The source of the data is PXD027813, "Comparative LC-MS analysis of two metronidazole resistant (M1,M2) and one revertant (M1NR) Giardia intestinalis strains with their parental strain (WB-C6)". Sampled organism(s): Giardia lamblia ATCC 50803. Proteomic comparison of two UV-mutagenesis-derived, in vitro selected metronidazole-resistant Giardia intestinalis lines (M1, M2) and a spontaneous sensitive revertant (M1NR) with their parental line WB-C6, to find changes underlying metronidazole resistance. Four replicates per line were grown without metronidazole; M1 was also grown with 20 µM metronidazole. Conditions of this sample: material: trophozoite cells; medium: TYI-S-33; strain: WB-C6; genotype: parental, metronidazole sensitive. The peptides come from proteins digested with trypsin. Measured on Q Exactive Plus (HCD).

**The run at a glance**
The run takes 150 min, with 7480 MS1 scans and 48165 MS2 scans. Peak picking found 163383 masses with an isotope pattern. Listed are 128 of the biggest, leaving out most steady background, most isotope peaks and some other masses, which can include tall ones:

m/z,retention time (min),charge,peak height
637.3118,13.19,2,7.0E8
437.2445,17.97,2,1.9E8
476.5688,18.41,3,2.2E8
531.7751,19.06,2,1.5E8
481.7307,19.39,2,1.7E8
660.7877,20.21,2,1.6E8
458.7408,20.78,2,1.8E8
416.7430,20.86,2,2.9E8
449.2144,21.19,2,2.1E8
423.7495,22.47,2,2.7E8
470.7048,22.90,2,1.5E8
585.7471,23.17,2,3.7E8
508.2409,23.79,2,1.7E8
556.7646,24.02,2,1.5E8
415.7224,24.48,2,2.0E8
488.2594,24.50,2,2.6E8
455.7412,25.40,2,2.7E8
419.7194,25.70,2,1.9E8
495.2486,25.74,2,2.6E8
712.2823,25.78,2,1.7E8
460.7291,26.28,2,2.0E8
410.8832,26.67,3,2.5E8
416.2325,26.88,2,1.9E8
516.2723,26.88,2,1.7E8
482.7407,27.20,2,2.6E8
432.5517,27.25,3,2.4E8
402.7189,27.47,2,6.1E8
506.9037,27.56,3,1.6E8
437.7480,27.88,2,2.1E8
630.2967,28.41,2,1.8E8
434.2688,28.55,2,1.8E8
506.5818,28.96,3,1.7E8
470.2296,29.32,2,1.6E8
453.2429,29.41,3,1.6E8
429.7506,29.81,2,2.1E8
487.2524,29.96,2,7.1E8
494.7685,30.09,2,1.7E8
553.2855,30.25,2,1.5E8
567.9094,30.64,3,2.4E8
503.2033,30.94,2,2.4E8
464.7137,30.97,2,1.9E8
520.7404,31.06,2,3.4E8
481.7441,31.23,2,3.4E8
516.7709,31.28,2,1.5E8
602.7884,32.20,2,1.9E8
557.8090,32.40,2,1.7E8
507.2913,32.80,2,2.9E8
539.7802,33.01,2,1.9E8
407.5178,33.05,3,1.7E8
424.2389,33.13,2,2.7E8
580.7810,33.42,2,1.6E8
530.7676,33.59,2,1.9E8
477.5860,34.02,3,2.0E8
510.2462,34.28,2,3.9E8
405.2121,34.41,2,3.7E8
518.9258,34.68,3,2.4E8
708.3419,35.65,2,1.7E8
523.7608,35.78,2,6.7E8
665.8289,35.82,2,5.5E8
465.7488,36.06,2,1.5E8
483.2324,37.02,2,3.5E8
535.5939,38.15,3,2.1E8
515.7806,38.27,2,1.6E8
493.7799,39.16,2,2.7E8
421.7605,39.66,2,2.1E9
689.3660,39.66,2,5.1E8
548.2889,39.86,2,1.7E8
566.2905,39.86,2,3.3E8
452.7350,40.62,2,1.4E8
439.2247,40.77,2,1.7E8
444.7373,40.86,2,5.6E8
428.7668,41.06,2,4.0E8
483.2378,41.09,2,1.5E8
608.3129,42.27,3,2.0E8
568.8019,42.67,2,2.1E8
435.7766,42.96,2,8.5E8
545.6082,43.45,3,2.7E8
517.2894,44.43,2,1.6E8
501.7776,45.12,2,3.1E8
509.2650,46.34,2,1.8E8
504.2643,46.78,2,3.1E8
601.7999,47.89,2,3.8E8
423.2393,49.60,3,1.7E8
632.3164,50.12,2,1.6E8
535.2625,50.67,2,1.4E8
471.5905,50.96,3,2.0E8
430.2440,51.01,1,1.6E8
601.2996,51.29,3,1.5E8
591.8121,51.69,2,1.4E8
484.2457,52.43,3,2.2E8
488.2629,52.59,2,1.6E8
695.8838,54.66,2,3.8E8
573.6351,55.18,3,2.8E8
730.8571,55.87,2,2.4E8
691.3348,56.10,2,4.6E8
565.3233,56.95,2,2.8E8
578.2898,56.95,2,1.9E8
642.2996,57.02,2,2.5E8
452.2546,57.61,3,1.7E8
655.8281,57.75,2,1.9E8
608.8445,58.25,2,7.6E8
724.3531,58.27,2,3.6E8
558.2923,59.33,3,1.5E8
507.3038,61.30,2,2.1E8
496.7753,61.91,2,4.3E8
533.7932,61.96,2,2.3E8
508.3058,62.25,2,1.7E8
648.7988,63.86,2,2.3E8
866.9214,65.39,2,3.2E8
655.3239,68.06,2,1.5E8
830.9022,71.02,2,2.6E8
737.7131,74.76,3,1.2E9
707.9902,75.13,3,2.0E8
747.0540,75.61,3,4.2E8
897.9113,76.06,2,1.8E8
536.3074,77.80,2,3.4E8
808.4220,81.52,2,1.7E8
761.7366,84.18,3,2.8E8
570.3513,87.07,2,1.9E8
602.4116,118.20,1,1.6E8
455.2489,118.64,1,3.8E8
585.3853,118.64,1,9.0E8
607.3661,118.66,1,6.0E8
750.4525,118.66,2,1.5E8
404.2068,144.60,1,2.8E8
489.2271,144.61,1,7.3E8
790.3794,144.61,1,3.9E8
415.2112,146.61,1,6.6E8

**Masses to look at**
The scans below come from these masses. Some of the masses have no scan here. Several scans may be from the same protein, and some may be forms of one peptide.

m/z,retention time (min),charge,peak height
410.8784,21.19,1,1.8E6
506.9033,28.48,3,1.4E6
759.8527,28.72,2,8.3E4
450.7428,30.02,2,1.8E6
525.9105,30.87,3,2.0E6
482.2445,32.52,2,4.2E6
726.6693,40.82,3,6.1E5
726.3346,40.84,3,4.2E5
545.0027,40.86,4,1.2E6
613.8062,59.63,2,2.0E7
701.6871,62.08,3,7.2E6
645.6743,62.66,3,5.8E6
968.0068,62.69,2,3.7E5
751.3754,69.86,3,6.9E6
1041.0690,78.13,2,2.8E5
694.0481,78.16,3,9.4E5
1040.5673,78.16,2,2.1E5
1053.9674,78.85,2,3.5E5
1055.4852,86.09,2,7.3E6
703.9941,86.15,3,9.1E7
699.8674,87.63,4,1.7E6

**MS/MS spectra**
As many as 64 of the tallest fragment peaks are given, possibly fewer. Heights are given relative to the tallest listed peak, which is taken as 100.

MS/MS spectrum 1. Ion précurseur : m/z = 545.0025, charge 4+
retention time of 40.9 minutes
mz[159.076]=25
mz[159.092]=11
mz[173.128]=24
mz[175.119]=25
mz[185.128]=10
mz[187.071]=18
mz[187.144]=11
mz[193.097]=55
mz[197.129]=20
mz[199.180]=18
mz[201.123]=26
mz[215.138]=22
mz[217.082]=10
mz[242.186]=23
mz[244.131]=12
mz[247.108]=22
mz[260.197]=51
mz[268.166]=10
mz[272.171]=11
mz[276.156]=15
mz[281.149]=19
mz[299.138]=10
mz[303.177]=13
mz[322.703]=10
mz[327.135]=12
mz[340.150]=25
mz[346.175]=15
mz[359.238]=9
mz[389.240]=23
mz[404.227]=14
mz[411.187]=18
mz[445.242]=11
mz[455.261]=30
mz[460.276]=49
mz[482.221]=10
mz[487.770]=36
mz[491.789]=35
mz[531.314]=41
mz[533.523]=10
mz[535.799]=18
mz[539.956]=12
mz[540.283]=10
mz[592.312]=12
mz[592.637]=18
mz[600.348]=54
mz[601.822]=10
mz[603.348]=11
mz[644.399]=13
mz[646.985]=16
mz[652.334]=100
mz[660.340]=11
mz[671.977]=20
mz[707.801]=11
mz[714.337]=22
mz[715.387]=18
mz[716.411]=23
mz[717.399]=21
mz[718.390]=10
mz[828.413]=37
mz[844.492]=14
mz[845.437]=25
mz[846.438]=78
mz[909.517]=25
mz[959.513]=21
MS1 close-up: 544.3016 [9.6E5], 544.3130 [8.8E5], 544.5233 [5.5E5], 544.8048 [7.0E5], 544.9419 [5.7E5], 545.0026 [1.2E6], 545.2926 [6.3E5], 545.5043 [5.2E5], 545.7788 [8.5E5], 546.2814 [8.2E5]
Assignments:
175.12  y1
303.18  y2
404.23  y3
600.35  y5
671.98  y18^3
193.10  a2
159.09  immonium W
ID: YGEEGHASTWTDKDPVTQR - 85%
From: Zinc-RING and/or ribbon domain-containing protein (GL50803_0017119, A8B5Z8)

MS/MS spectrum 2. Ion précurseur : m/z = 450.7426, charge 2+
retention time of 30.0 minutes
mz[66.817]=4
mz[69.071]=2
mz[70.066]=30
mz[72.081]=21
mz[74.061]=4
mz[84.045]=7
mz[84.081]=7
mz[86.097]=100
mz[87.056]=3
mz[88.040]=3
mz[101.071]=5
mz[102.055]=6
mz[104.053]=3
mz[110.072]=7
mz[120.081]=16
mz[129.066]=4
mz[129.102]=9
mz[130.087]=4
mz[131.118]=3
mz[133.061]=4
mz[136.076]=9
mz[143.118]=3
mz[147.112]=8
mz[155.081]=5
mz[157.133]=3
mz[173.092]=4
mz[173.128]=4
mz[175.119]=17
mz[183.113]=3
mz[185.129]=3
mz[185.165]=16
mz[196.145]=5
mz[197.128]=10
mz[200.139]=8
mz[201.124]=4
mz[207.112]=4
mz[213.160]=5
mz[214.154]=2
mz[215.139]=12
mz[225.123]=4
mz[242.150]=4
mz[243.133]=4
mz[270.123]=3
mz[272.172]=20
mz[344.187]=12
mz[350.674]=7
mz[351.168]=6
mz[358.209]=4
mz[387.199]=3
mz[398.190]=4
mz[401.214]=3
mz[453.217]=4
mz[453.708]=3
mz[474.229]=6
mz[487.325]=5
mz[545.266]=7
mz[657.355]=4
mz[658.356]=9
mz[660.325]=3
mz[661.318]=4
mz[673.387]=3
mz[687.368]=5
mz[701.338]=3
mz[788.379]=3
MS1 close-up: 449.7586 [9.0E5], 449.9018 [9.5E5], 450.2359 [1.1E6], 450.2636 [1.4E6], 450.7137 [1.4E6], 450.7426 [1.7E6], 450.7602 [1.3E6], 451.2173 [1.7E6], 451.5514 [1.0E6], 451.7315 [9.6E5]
Assignments:
175.12  y1
387.20  y3
474.23  y4
545.27  y5
658.36  y6
243.13  b2
225.12  b2-18
102.06  a1
215.14  a2
70.07  immonium P
84.05  immonium E-18
86.10  immonium L/I
88.04  immonium D
ID: EILASPDR - 75%
From: 14-3-3 protein (GL50803_006430, E2RU97), if the peptide is right

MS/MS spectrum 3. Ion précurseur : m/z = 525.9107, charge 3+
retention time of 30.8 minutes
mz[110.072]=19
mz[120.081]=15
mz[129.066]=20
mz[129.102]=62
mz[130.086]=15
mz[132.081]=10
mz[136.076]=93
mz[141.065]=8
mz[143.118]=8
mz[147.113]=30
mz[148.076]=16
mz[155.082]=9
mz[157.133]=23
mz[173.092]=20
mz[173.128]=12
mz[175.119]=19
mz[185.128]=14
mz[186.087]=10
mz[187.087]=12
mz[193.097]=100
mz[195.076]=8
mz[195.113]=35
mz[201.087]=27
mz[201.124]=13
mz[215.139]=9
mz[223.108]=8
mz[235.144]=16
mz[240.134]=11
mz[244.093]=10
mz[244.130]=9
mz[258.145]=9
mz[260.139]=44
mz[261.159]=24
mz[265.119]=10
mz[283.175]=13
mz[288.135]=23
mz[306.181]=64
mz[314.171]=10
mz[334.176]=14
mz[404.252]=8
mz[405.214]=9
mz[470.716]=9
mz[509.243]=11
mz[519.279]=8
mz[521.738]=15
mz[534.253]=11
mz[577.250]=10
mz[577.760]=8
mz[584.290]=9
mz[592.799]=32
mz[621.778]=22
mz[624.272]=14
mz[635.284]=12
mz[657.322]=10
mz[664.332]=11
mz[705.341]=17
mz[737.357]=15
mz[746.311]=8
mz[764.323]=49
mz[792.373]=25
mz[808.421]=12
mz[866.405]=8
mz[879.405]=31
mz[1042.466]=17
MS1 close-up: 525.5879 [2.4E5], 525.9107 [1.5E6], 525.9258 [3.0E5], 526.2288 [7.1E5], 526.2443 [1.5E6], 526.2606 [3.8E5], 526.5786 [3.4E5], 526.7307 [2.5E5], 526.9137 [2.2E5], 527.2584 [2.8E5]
Assignments:
147.11  y1
404.25  y3
519.28  y4
260.14  y4^2
705.34  y6
792.37  y7
879.41  y8
1042.47  y9
521.74  y9^2
621.78  y11^2
334.18  b2
405.21  b3
534.25  b4
129.10  y1-18
130.09  y1-17
258.15  y2-18
577.25  y10-18^2
193.10  a1
306.18  a2
157.13  internal-LA-28
173.09  internal-AE-28
185.13  internal-LA
201.09  internal-AE
244.13  internal-DK
314.17  internal-LAE
136.08  immonium Y
ID: (cam)-YLAEYSSGEDKEK - 70%
From: 14-3-3 protein (GL50803_006430, E2RU97), if the peptide is right

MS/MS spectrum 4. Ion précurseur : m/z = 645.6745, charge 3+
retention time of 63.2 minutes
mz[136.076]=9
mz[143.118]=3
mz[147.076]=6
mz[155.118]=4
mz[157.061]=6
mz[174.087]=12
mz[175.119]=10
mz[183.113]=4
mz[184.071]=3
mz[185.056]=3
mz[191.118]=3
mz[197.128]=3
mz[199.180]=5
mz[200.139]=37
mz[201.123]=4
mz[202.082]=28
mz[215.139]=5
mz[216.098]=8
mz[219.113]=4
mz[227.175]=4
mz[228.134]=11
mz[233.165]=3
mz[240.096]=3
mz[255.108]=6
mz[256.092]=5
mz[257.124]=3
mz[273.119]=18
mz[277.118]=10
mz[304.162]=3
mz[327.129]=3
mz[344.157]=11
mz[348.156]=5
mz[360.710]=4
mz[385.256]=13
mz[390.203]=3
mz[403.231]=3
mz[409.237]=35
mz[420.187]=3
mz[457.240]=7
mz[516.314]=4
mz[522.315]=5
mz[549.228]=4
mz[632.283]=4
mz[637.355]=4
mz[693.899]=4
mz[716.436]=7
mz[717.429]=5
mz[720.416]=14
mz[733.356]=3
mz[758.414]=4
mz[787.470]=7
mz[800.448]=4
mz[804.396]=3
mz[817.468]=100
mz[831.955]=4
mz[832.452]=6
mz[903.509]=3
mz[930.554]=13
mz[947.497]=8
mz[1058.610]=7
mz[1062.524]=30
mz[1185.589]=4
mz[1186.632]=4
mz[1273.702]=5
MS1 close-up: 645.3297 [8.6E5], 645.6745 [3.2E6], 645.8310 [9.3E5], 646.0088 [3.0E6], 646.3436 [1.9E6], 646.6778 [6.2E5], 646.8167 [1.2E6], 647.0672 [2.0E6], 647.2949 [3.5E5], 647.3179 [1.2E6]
Assignments:
175.12  y1
385.26  y3
522.32  y4
720.42  y6
360.71  y6^2
817.47  y7
409.24  y7^2
930.55  y8
1058.61  y9
1273.70  y11
637.36  y11^2
693.90  y12^2
758.41  y13^2
831.96  y14^2
202.08  b2
273.12  b3
420.19  b4
549.23  b5
800.45  y7-17
184.07  b2-18
185.06  b2-17
255.11  b3-18
256.09  b3-17
174.09  a2
183.11  internal-IS-18
191.12  internal-AF-28
201.12  internal-IS
216.10  internal-SQ
219.11  internal-AF
257.12  internal-QQ
277.12  internal-FE
344.16  internal-SQQ
348.16  internal-AFE
390.20  internal-FEI
457.24  internal-ISQQ
832.45  y14^2 iso1
ID: NSAFEISQQLPPTHPIR - 99%
From: 14-3-3 protein (GL50803_006430, E2RU97)

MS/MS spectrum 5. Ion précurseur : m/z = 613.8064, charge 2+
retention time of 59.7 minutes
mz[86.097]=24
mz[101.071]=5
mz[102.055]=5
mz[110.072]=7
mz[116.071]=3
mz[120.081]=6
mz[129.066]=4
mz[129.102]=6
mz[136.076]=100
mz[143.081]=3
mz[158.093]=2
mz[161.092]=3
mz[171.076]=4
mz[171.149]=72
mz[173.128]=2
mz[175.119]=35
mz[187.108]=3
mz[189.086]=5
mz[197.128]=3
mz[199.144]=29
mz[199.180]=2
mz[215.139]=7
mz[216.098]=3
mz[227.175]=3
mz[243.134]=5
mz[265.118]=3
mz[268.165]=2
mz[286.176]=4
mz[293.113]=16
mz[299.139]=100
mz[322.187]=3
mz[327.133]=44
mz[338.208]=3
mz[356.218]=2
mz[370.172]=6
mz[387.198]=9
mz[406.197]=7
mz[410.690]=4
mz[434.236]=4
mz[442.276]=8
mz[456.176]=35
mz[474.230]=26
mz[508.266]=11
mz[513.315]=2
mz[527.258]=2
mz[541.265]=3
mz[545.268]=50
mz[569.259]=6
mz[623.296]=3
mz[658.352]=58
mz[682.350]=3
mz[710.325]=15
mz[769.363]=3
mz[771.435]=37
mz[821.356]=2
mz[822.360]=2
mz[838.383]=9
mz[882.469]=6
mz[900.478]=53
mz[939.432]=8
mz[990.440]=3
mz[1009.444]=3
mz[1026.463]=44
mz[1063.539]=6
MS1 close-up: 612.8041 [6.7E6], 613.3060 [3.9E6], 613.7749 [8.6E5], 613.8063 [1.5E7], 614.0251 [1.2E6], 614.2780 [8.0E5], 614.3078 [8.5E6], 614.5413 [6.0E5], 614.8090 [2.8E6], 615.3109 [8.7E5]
Assignments:
175.12  y1
387.20  y3
474.23  y4
545.27  y5
658.35  y6
771.44  y7
900.48  y8
1063.54  y9
327.13  b2
456.18  b3
569.26  b4
682.35  b5
158.09  y1-17
370.17  y3-17
527.26  y5-18
882.47  y8-18
299.14  a2
541.27  a4
199.18  internal-IL-28
215.14  internal-EI-28
227.18  internal-IL
243.13  internal-EI
265.12  internal-YE-28
293.11  internal-YE
338.21  internal-EIL-18
356.22  internal-EIL
406.20  internal-YEI
86.10  immonium L/I
102.06  immonium E
136.08  immonium Y
ID: YYEILASPDR - 99%
From: 14-3-3 protein (GL50803_006430, E2RU97)

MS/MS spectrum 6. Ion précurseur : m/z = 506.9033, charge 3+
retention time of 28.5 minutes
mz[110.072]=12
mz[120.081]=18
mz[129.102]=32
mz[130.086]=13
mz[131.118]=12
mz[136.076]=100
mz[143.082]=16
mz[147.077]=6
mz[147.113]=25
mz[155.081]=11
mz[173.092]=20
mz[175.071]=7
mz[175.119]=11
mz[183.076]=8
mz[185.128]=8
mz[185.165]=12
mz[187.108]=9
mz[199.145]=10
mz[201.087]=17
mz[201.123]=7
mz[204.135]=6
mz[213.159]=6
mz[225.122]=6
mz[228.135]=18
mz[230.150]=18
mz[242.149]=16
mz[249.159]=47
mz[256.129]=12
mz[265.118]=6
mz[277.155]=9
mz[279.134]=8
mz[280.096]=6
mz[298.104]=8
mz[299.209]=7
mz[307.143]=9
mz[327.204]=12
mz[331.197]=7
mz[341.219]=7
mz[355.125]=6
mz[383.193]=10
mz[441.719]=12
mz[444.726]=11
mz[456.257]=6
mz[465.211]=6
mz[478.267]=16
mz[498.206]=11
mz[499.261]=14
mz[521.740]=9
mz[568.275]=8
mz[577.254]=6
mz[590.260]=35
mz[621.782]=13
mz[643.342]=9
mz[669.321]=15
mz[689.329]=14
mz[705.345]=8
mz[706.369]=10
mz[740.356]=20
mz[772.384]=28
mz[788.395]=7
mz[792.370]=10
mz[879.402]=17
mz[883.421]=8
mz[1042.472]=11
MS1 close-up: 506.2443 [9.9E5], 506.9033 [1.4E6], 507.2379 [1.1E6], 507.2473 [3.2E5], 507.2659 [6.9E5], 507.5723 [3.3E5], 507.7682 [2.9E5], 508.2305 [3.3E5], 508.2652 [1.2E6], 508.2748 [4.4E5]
Assignments:
147.11  y1
705.35  y6
792.37  y7
879.40  y8
1042.47  y9
521.74  y9^2
621.78  y11^2
277.16  b2
129.10  y1-18
130.09  y1-17
577.25  y10-18^2
669.32  y12-18^2
249.16  a2
136.08  immonium Y
ID: YLAEYSSGEDKEK - 99%
From: 14-3-3 protein (GL50803_006430, E2RU97)

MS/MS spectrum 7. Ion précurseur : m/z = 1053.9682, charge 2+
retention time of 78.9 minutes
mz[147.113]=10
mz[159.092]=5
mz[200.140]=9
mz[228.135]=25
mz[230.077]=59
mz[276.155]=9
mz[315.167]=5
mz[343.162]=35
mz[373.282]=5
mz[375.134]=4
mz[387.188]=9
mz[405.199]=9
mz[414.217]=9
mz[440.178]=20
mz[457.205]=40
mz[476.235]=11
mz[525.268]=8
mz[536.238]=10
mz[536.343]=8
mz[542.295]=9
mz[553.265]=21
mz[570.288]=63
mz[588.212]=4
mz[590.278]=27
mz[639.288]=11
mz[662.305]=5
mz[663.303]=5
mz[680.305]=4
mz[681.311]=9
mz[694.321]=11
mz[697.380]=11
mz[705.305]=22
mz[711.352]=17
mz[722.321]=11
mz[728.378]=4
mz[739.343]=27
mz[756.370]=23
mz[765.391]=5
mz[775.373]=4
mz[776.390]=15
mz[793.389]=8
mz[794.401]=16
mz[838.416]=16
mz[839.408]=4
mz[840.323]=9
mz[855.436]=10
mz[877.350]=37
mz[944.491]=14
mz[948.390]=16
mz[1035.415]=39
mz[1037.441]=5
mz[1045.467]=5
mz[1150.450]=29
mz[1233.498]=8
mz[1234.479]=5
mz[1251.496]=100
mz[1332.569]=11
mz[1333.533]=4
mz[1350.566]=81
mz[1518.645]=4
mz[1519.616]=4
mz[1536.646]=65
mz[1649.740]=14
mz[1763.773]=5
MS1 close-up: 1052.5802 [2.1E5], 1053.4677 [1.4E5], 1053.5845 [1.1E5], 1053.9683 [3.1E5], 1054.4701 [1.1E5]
Assignments:
147.11  y1
276.16  y2
405.20  y3
476.24  y4
590.28  y5
705.31  y6
877.35  y8
948.39  y9
1035.42  y10
1150.45  y11
1251.50  y12
1350.57  y13
1536.65  y14
1649.74  y15
1763.77  y16
230.08  b2
343.16  b3
457.21  b4
570.29  b5
756.37  b6
855.44  b7
387.19  y3-18
1233.50  y12-18
1234.48  y12-17
1333.53  y13-17
1518.65  y14-18
1519.62  y14-17
440.18  b4-17
553.27  b5-17
739.34  b6-17
838.42  b7-17
315.17  a3
542.30  a5
728.38  a6
200.14  internal-NL-28
228.14  internal-NL
414.22  internal-NLW
159.09  immonium W
ID: DNLNLWVTDSAGDDNAEEK via the M+1 peak - 99%
From: 14-3-3 protein (GL50803_006430, E2RU97)

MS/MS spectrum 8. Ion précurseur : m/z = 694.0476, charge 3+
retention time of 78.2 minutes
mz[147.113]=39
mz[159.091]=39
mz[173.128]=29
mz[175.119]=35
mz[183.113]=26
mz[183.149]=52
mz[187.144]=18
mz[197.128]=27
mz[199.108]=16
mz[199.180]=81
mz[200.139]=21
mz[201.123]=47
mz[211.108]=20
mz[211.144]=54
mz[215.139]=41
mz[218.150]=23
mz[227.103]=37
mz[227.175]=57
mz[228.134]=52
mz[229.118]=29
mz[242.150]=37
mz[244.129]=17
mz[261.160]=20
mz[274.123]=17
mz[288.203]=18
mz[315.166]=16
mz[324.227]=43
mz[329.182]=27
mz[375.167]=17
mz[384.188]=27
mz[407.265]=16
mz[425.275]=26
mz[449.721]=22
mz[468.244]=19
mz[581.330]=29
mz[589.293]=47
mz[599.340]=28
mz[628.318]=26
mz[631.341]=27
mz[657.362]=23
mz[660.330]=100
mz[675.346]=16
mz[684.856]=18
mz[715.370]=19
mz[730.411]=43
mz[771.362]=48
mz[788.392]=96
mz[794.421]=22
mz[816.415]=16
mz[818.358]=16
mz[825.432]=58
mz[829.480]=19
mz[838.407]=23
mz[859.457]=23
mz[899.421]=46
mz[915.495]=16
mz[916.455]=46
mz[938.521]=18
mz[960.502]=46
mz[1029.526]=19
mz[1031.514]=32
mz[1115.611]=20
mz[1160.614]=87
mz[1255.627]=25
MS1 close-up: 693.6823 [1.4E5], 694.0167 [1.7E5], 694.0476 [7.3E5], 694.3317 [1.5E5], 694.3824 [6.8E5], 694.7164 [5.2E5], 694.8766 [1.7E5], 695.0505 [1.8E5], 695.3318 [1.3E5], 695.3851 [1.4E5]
Assignments:
147.11  y1
218.15  y2
589.29  y5
660.33  y6
788.39  y7
916.46  y8
1029.53  y9
1255.63  y11
628.32  y11^2
227.18  b2
324.23  b3
200.14  y2-18
201.12  y2-17
329.18  y3-17
771.36  y7-17
899.42  y8-17
449.72  y8-18^2
199.18  a2
425.28  internal-PILT
468.24  internal-PELQ
599.34  internal-PILTSS
ID: ILPILTSSPELQQANEQAK - 99%
From: Zinc-RING and/or ribbon domain-containing protein (GL50803_0017119, A8B5Z8)

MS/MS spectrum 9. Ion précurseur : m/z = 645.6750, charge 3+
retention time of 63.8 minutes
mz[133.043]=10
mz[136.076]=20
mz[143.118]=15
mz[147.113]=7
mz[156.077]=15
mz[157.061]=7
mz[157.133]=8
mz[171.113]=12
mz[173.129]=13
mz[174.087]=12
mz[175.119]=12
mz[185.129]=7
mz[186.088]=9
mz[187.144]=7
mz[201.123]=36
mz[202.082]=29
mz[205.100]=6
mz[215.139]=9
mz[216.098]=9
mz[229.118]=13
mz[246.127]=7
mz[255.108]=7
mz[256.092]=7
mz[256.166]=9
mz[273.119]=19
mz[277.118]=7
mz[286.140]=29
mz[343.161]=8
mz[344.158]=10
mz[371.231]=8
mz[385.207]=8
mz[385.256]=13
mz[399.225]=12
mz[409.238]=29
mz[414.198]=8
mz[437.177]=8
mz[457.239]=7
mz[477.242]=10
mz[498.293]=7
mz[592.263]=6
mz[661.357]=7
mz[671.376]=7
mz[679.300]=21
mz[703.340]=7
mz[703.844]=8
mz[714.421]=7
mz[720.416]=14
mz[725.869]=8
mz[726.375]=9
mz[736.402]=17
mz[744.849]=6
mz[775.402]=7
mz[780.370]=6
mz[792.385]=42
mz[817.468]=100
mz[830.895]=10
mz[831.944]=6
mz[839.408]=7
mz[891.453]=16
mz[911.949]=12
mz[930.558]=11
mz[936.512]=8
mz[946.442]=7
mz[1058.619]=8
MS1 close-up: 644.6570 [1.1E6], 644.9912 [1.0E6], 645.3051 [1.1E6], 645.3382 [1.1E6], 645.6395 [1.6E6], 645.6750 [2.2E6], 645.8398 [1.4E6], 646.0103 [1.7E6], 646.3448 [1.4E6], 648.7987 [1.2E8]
The same precursor as scan 4. The peaks in common include scan 4's y1, y3, y6, y7, y7^2, y8, y9 and y14^2.
Assignments:
175.12  y1
385.26  y3
720.42  y6
817.47  y7
409.24  y7^2
930.56  y8
1058.62  y9
831.94  y14^2
202.08  b2
273.12  b3
255.11  b3-18
256.09  b3-17
174.09  a2
344.16  internal-SQQ
457.24  internal-ISQQ
ID: NSAFEISQQLPPTHPIR - 99%
From: 14-3-3 protein (GL50803_006430, E2RU97)

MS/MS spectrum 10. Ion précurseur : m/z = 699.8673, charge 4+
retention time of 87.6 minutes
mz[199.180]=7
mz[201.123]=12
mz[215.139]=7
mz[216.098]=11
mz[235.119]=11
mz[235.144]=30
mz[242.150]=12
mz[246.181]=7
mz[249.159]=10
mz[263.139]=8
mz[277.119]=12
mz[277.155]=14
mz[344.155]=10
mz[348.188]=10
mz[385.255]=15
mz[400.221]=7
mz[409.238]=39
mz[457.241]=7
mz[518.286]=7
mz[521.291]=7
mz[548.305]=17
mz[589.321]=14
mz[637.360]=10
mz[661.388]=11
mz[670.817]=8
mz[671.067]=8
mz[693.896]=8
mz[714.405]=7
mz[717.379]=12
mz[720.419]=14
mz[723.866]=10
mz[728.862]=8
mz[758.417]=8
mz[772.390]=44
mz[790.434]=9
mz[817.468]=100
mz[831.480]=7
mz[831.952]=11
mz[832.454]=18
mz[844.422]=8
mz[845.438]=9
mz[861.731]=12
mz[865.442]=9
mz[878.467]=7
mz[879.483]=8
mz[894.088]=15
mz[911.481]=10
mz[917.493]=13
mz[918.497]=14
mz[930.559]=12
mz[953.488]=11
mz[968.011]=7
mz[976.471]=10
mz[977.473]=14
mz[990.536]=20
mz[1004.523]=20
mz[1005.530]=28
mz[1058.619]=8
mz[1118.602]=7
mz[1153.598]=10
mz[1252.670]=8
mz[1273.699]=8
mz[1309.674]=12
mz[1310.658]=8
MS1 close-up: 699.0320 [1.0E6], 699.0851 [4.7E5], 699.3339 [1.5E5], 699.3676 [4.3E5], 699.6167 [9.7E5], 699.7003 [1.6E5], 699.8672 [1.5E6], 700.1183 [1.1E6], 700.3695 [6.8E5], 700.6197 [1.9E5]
Assignments:
385.26  y3
720.42  y6
817.47  y7
409.24  y7^2
930.56  y8
1058.62  y9
1273.70  y11
637.36  y11^2
693.90  y12^2
758.42  y13^2
831.95  y14^2
968.01  y17^2
242.15  b3
400.22  b5
521.29  y9-17^2
844.42  b9-17
216.10  internal-AGS
344.16  internal-SQQ
457.24  internal-ISQQ
832.45  y14^2 iso1
ID: IAGSALNAYNSAFEISQQLPPTHPIR via the M+1 peak - 85%
From: 14-3-3 protein (GL50803_006430, E2RU97)

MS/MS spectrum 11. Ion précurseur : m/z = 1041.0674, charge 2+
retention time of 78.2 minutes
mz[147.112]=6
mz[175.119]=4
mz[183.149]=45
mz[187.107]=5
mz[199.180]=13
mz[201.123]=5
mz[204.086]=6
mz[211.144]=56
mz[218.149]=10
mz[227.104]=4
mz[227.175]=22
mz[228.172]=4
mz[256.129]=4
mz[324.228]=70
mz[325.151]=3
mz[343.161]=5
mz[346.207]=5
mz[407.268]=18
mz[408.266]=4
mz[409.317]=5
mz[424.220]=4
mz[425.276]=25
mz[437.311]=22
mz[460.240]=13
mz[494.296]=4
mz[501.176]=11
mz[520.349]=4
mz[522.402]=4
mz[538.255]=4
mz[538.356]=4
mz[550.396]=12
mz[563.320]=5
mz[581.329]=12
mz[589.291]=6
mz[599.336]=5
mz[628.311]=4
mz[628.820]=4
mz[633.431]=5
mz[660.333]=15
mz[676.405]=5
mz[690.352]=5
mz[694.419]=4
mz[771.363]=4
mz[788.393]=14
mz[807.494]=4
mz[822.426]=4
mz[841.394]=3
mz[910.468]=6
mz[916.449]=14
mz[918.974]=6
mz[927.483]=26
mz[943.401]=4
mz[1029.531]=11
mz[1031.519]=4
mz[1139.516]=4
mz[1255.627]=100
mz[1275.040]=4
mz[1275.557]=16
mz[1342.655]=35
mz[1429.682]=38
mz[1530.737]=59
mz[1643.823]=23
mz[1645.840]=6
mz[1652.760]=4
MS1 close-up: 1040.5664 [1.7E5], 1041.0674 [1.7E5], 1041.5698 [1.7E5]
Assignments:
147.11  y1
218.15  y2
346.21  y3
589.29  y5
660.33  y6
788.39  y7
916.45  y8
1029.53  y9
1255.63  y11
628.31  y11^2
1342.66  y12
1429.68  y13
1530.74  y14
1643.82  y15
927.48  y17^2
227.18  b2
324.23  b3
437.31  b4
550.40  b5
201.12  y2-17
771.36  y7-17
918.97  y17-17^2
633.43  b6-18
807.49  b8-18
199.18  a2
409.32  a4
522.40  a5
183.15  internal-LP-28
211.14  internal-LP
227.10  internal-PE
425.28  internal-PILT
599.34  internal-PILTSS
ID: ILPILTSSPELQQANEQAK via the M+1 peak - 99%
From: Zinc-RING and/or ribbon domain-containing protein (GL50803_0017119, A8B5Z8)

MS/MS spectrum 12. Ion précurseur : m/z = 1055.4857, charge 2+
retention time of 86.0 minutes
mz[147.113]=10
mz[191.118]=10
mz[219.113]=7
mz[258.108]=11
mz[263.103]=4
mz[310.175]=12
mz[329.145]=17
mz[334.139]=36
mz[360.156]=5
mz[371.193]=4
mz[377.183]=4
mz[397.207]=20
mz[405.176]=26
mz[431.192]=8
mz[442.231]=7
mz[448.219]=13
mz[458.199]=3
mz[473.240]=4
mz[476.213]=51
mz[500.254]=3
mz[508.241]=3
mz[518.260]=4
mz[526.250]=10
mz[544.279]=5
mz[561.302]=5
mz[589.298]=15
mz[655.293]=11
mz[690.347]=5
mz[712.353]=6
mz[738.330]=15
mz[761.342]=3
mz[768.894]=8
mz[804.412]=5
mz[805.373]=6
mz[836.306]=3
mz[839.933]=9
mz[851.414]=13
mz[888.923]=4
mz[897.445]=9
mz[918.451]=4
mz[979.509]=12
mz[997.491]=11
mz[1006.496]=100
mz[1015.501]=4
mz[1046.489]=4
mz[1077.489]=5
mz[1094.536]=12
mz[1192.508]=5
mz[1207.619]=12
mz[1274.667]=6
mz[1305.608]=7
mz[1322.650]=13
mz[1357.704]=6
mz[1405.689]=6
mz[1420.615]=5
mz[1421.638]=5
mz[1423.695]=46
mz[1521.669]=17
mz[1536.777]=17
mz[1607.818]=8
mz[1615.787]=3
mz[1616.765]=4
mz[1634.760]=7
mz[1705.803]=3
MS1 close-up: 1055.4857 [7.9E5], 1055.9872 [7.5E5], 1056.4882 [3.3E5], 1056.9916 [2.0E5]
Assignments:
147.11  y1
310.18  y2
397.21  y3
526.25  y4
655.29  y5
836.31  y6
1077.49  y8
1192.51  y9
1305.61  y10
1420.62  y11
1521.67  y12
761.34  y12^2
1634.76  y13
1705.80  y14
888.92  y15^2
219.11  b2
334.14  b3
405.18  b4
476.21  b5
589.30  b6
690.35  b7
805.37  b8
918.45  b9
1274.67  b12
508.24  y4-18
738.33  y6-98
851.41  y7-98
979.51  y8-98
1094.54  y9-98
1207.62  y10-98
1322.65  y11-98
1423.70  y12-98
712.35  y12-98^2
1536.78  y13-98
768.89  y13-98^2
1607.82  y14-98
804.41  y14-98^2
839.93  y15-98^2
897.45  y16-98^2
458.20  b5-18
1357.70  b13-98
1615.79  b15-98
191.12  a2
377.18  a4
448.22  a5
561.30  a6
1006.50  p-98^2
1046.49  p-18^2
258.11  internal-DAA
263.10  internal-FD
371.19  internal-DAAI
ID: AFDAAITDLDKLT(ph)EESYK - 99%
From: 14-3-3 protein (GL50803_006430, E2RU97)

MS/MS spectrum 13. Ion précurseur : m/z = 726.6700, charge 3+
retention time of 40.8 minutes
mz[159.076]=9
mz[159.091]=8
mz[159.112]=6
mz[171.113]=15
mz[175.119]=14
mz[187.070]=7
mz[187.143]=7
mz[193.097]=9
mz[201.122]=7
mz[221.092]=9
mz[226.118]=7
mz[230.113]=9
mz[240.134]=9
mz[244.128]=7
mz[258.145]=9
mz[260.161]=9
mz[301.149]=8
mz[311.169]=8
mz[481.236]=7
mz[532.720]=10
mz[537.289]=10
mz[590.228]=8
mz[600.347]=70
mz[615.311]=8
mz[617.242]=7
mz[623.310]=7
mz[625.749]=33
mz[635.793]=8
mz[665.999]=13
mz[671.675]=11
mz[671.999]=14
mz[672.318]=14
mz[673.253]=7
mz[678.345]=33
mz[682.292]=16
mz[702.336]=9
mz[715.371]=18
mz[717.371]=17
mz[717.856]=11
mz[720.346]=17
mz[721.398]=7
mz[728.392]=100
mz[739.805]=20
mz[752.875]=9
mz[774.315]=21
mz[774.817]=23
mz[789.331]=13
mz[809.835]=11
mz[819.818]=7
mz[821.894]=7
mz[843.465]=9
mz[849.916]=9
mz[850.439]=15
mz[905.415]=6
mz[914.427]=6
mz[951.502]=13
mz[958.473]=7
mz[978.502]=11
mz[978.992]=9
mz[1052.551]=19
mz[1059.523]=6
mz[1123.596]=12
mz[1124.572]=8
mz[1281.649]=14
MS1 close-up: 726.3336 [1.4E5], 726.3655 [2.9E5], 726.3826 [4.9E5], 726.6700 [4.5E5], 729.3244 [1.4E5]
Assignments:
175.12  y1
600.35  y5
715.37  y6
843.47  y7
1059.52  y9
623.31  y10^2
752.88  y13^2
849.92  y15^2
914.43  y16^2
221.09  b2
673.25  b6
789.33  b14^2
905.42  y16-18^2
193.10  a2
159.09  immonium W
ID: YGEEGHASTWTDKDPVTQR via the M+1 peak - 99%
From: Zinc-RING and/or ribbon domain-containing protein (GL50803_0017119, A8B5Z8)

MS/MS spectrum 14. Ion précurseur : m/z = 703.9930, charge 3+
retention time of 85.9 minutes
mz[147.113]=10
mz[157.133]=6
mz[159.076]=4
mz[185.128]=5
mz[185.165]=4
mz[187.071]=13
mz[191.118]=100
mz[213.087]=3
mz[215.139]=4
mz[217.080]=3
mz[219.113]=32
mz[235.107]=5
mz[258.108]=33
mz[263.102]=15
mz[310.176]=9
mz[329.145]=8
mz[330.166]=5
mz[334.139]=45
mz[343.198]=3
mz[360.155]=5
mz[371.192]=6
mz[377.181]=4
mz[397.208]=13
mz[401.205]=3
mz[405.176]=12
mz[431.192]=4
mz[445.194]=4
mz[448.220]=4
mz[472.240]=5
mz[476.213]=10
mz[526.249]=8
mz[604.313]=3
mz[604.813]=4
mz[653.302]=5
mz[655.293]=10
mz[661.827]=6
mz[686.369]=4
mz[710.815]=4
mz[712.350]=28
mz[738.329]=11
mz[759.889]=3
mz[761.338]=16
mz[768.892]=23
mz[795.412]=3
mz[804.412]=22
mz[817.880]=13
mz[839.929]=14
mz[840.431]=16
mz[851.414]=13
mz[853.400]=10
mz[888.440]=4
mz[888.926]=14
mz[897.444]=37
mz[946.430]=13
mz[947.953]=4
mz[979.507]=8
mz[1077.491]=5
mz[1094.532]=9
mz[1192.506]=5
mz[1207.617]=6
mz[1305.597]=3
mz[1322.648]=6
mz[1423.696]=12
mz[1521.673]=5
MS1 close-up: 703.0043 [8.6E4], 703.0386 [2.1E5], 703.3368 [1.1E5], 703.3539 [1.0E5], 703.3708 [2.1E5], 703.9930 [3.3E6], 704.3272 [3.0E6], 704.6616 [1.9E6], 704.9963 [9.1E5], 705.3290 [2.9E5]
The same neutral mass as scan 12, in a different charge state and at about the same time. Recurring here: that scan's y4, y5, y8, y9, y10, y12, y12^2 and y15^2.
Assignments:
147.11  y1
310.18  y2
397.21  y3
526.25  y4
655.29  y5
1077.49  y8
1192.51  y9
1305.60  y10
653.30  y10^2
710.82  y11^2
1521.67  y12
761.34  y12^2
817.88  y13^2
853.40  y14^2
888.93  y15^2
946.43  y16^2
219.11  b2
334.14  b3
405.18  b4
476.21  b5
738.33  y6-98
851.41  y7-98
979.51  y8-98
1094.53  y9-98
1207.62  y10-98
604.31  y10-98^2
1322.65  y11-98
661.83  y11-98^2
1423.70  y12-98
712.35  y12-98^2
768.89  y13-98^2
804.41  y14-98^2
839.93  y15-98^2
897.44  y16-98^2
191.12  a2
377.18  a4
448.22  a5
157.13  internal-AI-28
159.08  internal-DA-28
185.13  internal-AI
187.07  internal-DA
215.14  internal-IT
217.08  internal-TD
235.11  internal-FD-28
258.11  internal-DAA
263.10  internal-FD
330.17  internal-ITD
371.19  internal-DAAI
401.21  internal-AITD
445.19  internal-TDLD
472.24  internal-DLDK
604.81  y10-98^2 iso1
840.43  y15-98^2 iso1
ID: AFDAAITDLDKLT(ph)EESYK - 98%
From: 14-3-3 protein (GL50803_006430, E2RU97)

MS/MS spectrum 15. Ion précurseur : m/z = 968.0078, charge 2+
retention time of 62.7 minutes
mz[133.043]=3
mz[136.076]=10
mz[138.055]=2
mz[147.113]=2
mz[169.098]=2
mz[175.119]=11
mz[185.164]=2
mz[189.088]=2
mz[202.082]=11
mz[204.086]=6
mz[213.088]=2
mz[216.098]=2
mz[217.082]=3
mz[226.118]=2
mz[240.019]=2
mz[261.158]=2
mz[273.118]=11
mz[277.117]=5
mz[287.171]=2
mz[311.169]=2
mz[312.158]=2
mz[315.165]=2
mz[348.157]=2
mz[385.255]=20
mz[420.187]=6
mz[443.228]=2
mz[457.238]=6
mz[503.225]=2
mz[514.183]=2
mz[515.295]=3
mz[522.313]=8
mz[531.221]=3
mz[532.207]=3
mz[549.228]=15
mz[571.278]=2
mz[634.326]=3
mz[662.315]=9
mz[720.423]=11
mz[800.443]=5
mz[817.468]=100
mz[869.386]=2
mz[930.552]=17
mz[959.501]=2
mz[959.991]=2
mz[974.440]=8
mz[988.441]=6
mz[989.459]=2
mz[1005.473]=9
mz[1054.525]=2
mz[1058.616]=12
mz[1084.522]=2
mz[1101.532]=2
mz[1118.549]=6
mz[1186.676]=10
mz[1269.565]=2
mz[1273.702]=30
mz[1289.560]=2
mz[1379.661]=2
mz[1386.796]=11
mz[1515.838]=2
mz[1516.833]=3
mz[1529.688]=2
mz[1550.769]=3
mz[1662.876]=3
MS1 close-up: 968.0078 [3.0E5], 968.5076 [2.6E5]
Same neutral mass as scan 4, in a different charge state. Shared peaks include scan 4's y1, y3, y4, y6, y7, y8, y9 and y11.
Assignments:
175.12  y1
385.26  y3
522.31  y4
720.42  y6
817.47  y7
930.55  y8
1058.62  y9
1186.68  y10
1273.70  y11
1386.80  y12
1515.84  y13
1662.88  y14
202.08  b2
273.12  b3
420.19  b4
549.23  b5
662.32  b6
1005.47  b9
1118.55  b10
1550.77  b14
800.44  y7-17
531.22  b5-18
532.21  b5-17
988.44  b9-17
1101.53  b10-17
959.50  p-17^2
216.10  internal-SQ
277.12  internal-FE
348.16  internal-AFE
457.24  internal-ISQQ
1516.83  y13 iso1
ID: NSAFEISQQLPPTHPIR - 99%
From: 14-3-3 protein (GL50803_006430, E2RU97)

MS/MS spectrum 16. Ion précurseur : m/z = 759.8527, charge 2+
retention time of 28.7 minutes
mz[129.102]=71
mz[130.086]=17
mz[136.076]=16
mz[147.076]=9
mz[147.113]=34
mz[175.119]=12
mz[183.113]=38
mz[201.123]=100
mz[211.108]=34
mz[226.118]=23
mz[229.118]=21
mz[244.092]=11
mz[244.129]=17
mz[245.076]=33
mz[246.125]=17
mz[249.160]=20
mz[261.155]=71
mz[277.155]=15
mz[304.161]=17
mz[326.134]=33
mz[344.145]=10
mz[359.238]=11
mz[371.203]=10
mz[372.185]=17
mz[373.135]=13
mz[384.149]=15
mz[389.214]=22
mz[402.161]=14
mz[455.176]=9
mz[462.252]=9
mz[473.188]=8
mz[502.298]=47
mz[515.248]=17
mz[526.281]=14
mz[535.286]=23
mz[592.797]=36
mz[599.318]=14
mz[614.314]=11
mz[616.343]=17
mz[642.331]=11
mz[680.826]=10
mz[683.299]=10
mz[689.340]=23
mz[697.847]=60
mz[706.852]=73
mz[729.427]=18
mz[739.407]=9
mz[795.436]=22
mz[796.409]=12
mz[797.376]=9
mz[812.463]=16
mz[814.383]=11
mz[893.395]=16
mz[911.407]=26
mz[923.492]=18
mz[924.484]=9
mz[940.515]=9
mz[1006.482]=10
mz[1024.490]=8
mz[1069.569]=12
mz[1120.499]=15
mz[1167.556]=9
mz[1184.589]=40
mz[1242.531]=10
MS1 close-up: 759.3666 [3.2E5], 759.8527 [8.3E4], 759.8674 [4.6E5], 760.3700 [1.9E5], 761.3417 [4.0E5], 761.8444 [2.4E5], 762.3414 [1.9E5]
Assignments:
147.11  y1
1242.53  y11
277.16  b2
129.10  y1-18
130.09  y1-17
249.16  a2
136.08  immonium Y
ID: YLAEYSSGEDKEK - 60%
From: 14-3-3 protein (GL50803_006430, E2RU97), if the peptide is right

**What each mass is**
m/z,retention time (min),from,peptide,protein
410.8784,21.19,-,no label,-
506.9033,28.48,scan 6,YLAEYSSGEDKEK,GL50803_006430
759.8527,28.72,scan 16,YLAEYSSGEDKEK (uncertain),"GL50803_006430, if the peptide is right"
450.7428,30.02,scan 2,EILASPDR (uncertain),"GL50803_006430, if the peptide is right"
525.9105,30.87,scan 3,(cam)-YLAEYSSGEDKEK (uncertain),"GL50803_006430, if the peptide is right"
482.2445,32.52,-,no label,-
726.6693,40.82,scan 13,YGEEGHASTWTDKDPVTQR via the M+1 peak,Zinc-RING and/or ribbon domain-containing protein (A8B5Z8)
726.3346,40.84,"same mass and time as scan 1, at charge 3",YGEEGHASTWTDKDPVTQR,Zinc-RING and/or ribbon domain-containing protein (A8B5Z8)
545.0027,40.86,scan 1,YGEEGHASTWTDKDPVTQR,Zinc-RING and/or ribbon domain-containing protein (A8B5Z8)
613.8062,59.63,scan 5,YYEILASPDR,GL50803_006430
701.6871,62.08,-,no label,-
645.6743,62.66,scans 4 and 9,NSAFEISQQLPPTHPIR,GL50803_006430
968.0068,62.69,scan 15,NSAFEISQQLPPTHPIR,GL50803_006430
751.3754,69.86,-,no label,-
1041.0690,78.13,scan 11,ILPILTSSPELQQANEQAK via the M+1 peak,Zinc-RING and/or ribbon domain-containing protein (A8B5Z8)
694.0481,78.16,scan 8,ILPILTSSPELQQANEQAK,Zinc-RING and/or ribbon domain-containing protein (A8B5Z8)
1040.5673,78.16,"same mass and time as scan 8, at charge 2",ILPILTSSPELQQANEQAK,Zinc-RING and/or ribbon domain-containing protein (A8B5Z8)
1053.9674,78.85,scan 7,DNLNLWVTDSAGDDNAEEK via the M+1 peak,GL50803_006430
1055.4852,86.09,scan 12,AFDAAITDLDKLT(ph)EESYK,GL50803_006430
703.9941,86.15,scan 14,AFDAAITDLDKLT(ph)EESYK,GL50803_006430
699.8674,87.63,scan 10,IAGSALNAYNSAFEISQQLPPTHPIR via the M+1 peak,GL50803_006430

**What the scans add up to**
- Scans 1, 8, 11 and 13: 2 peptides of Zinc-RING and/or ribbon domain-containing protein (GL50803_0017119, A8B5Z8). These scans cover residues 24-42 and 78-96 of its 767 residues.
- Scans 4, 5, 6, 7, 9, 10, 12, 14 and 15: 6 peptides of 14-3-3 protein (GL50803_006430, E2RU97). These scans cover residues 136-174, 185-194, 202-219 and 230-248 of its 248 residues. Scans 2, 3 and 16 may belong here too.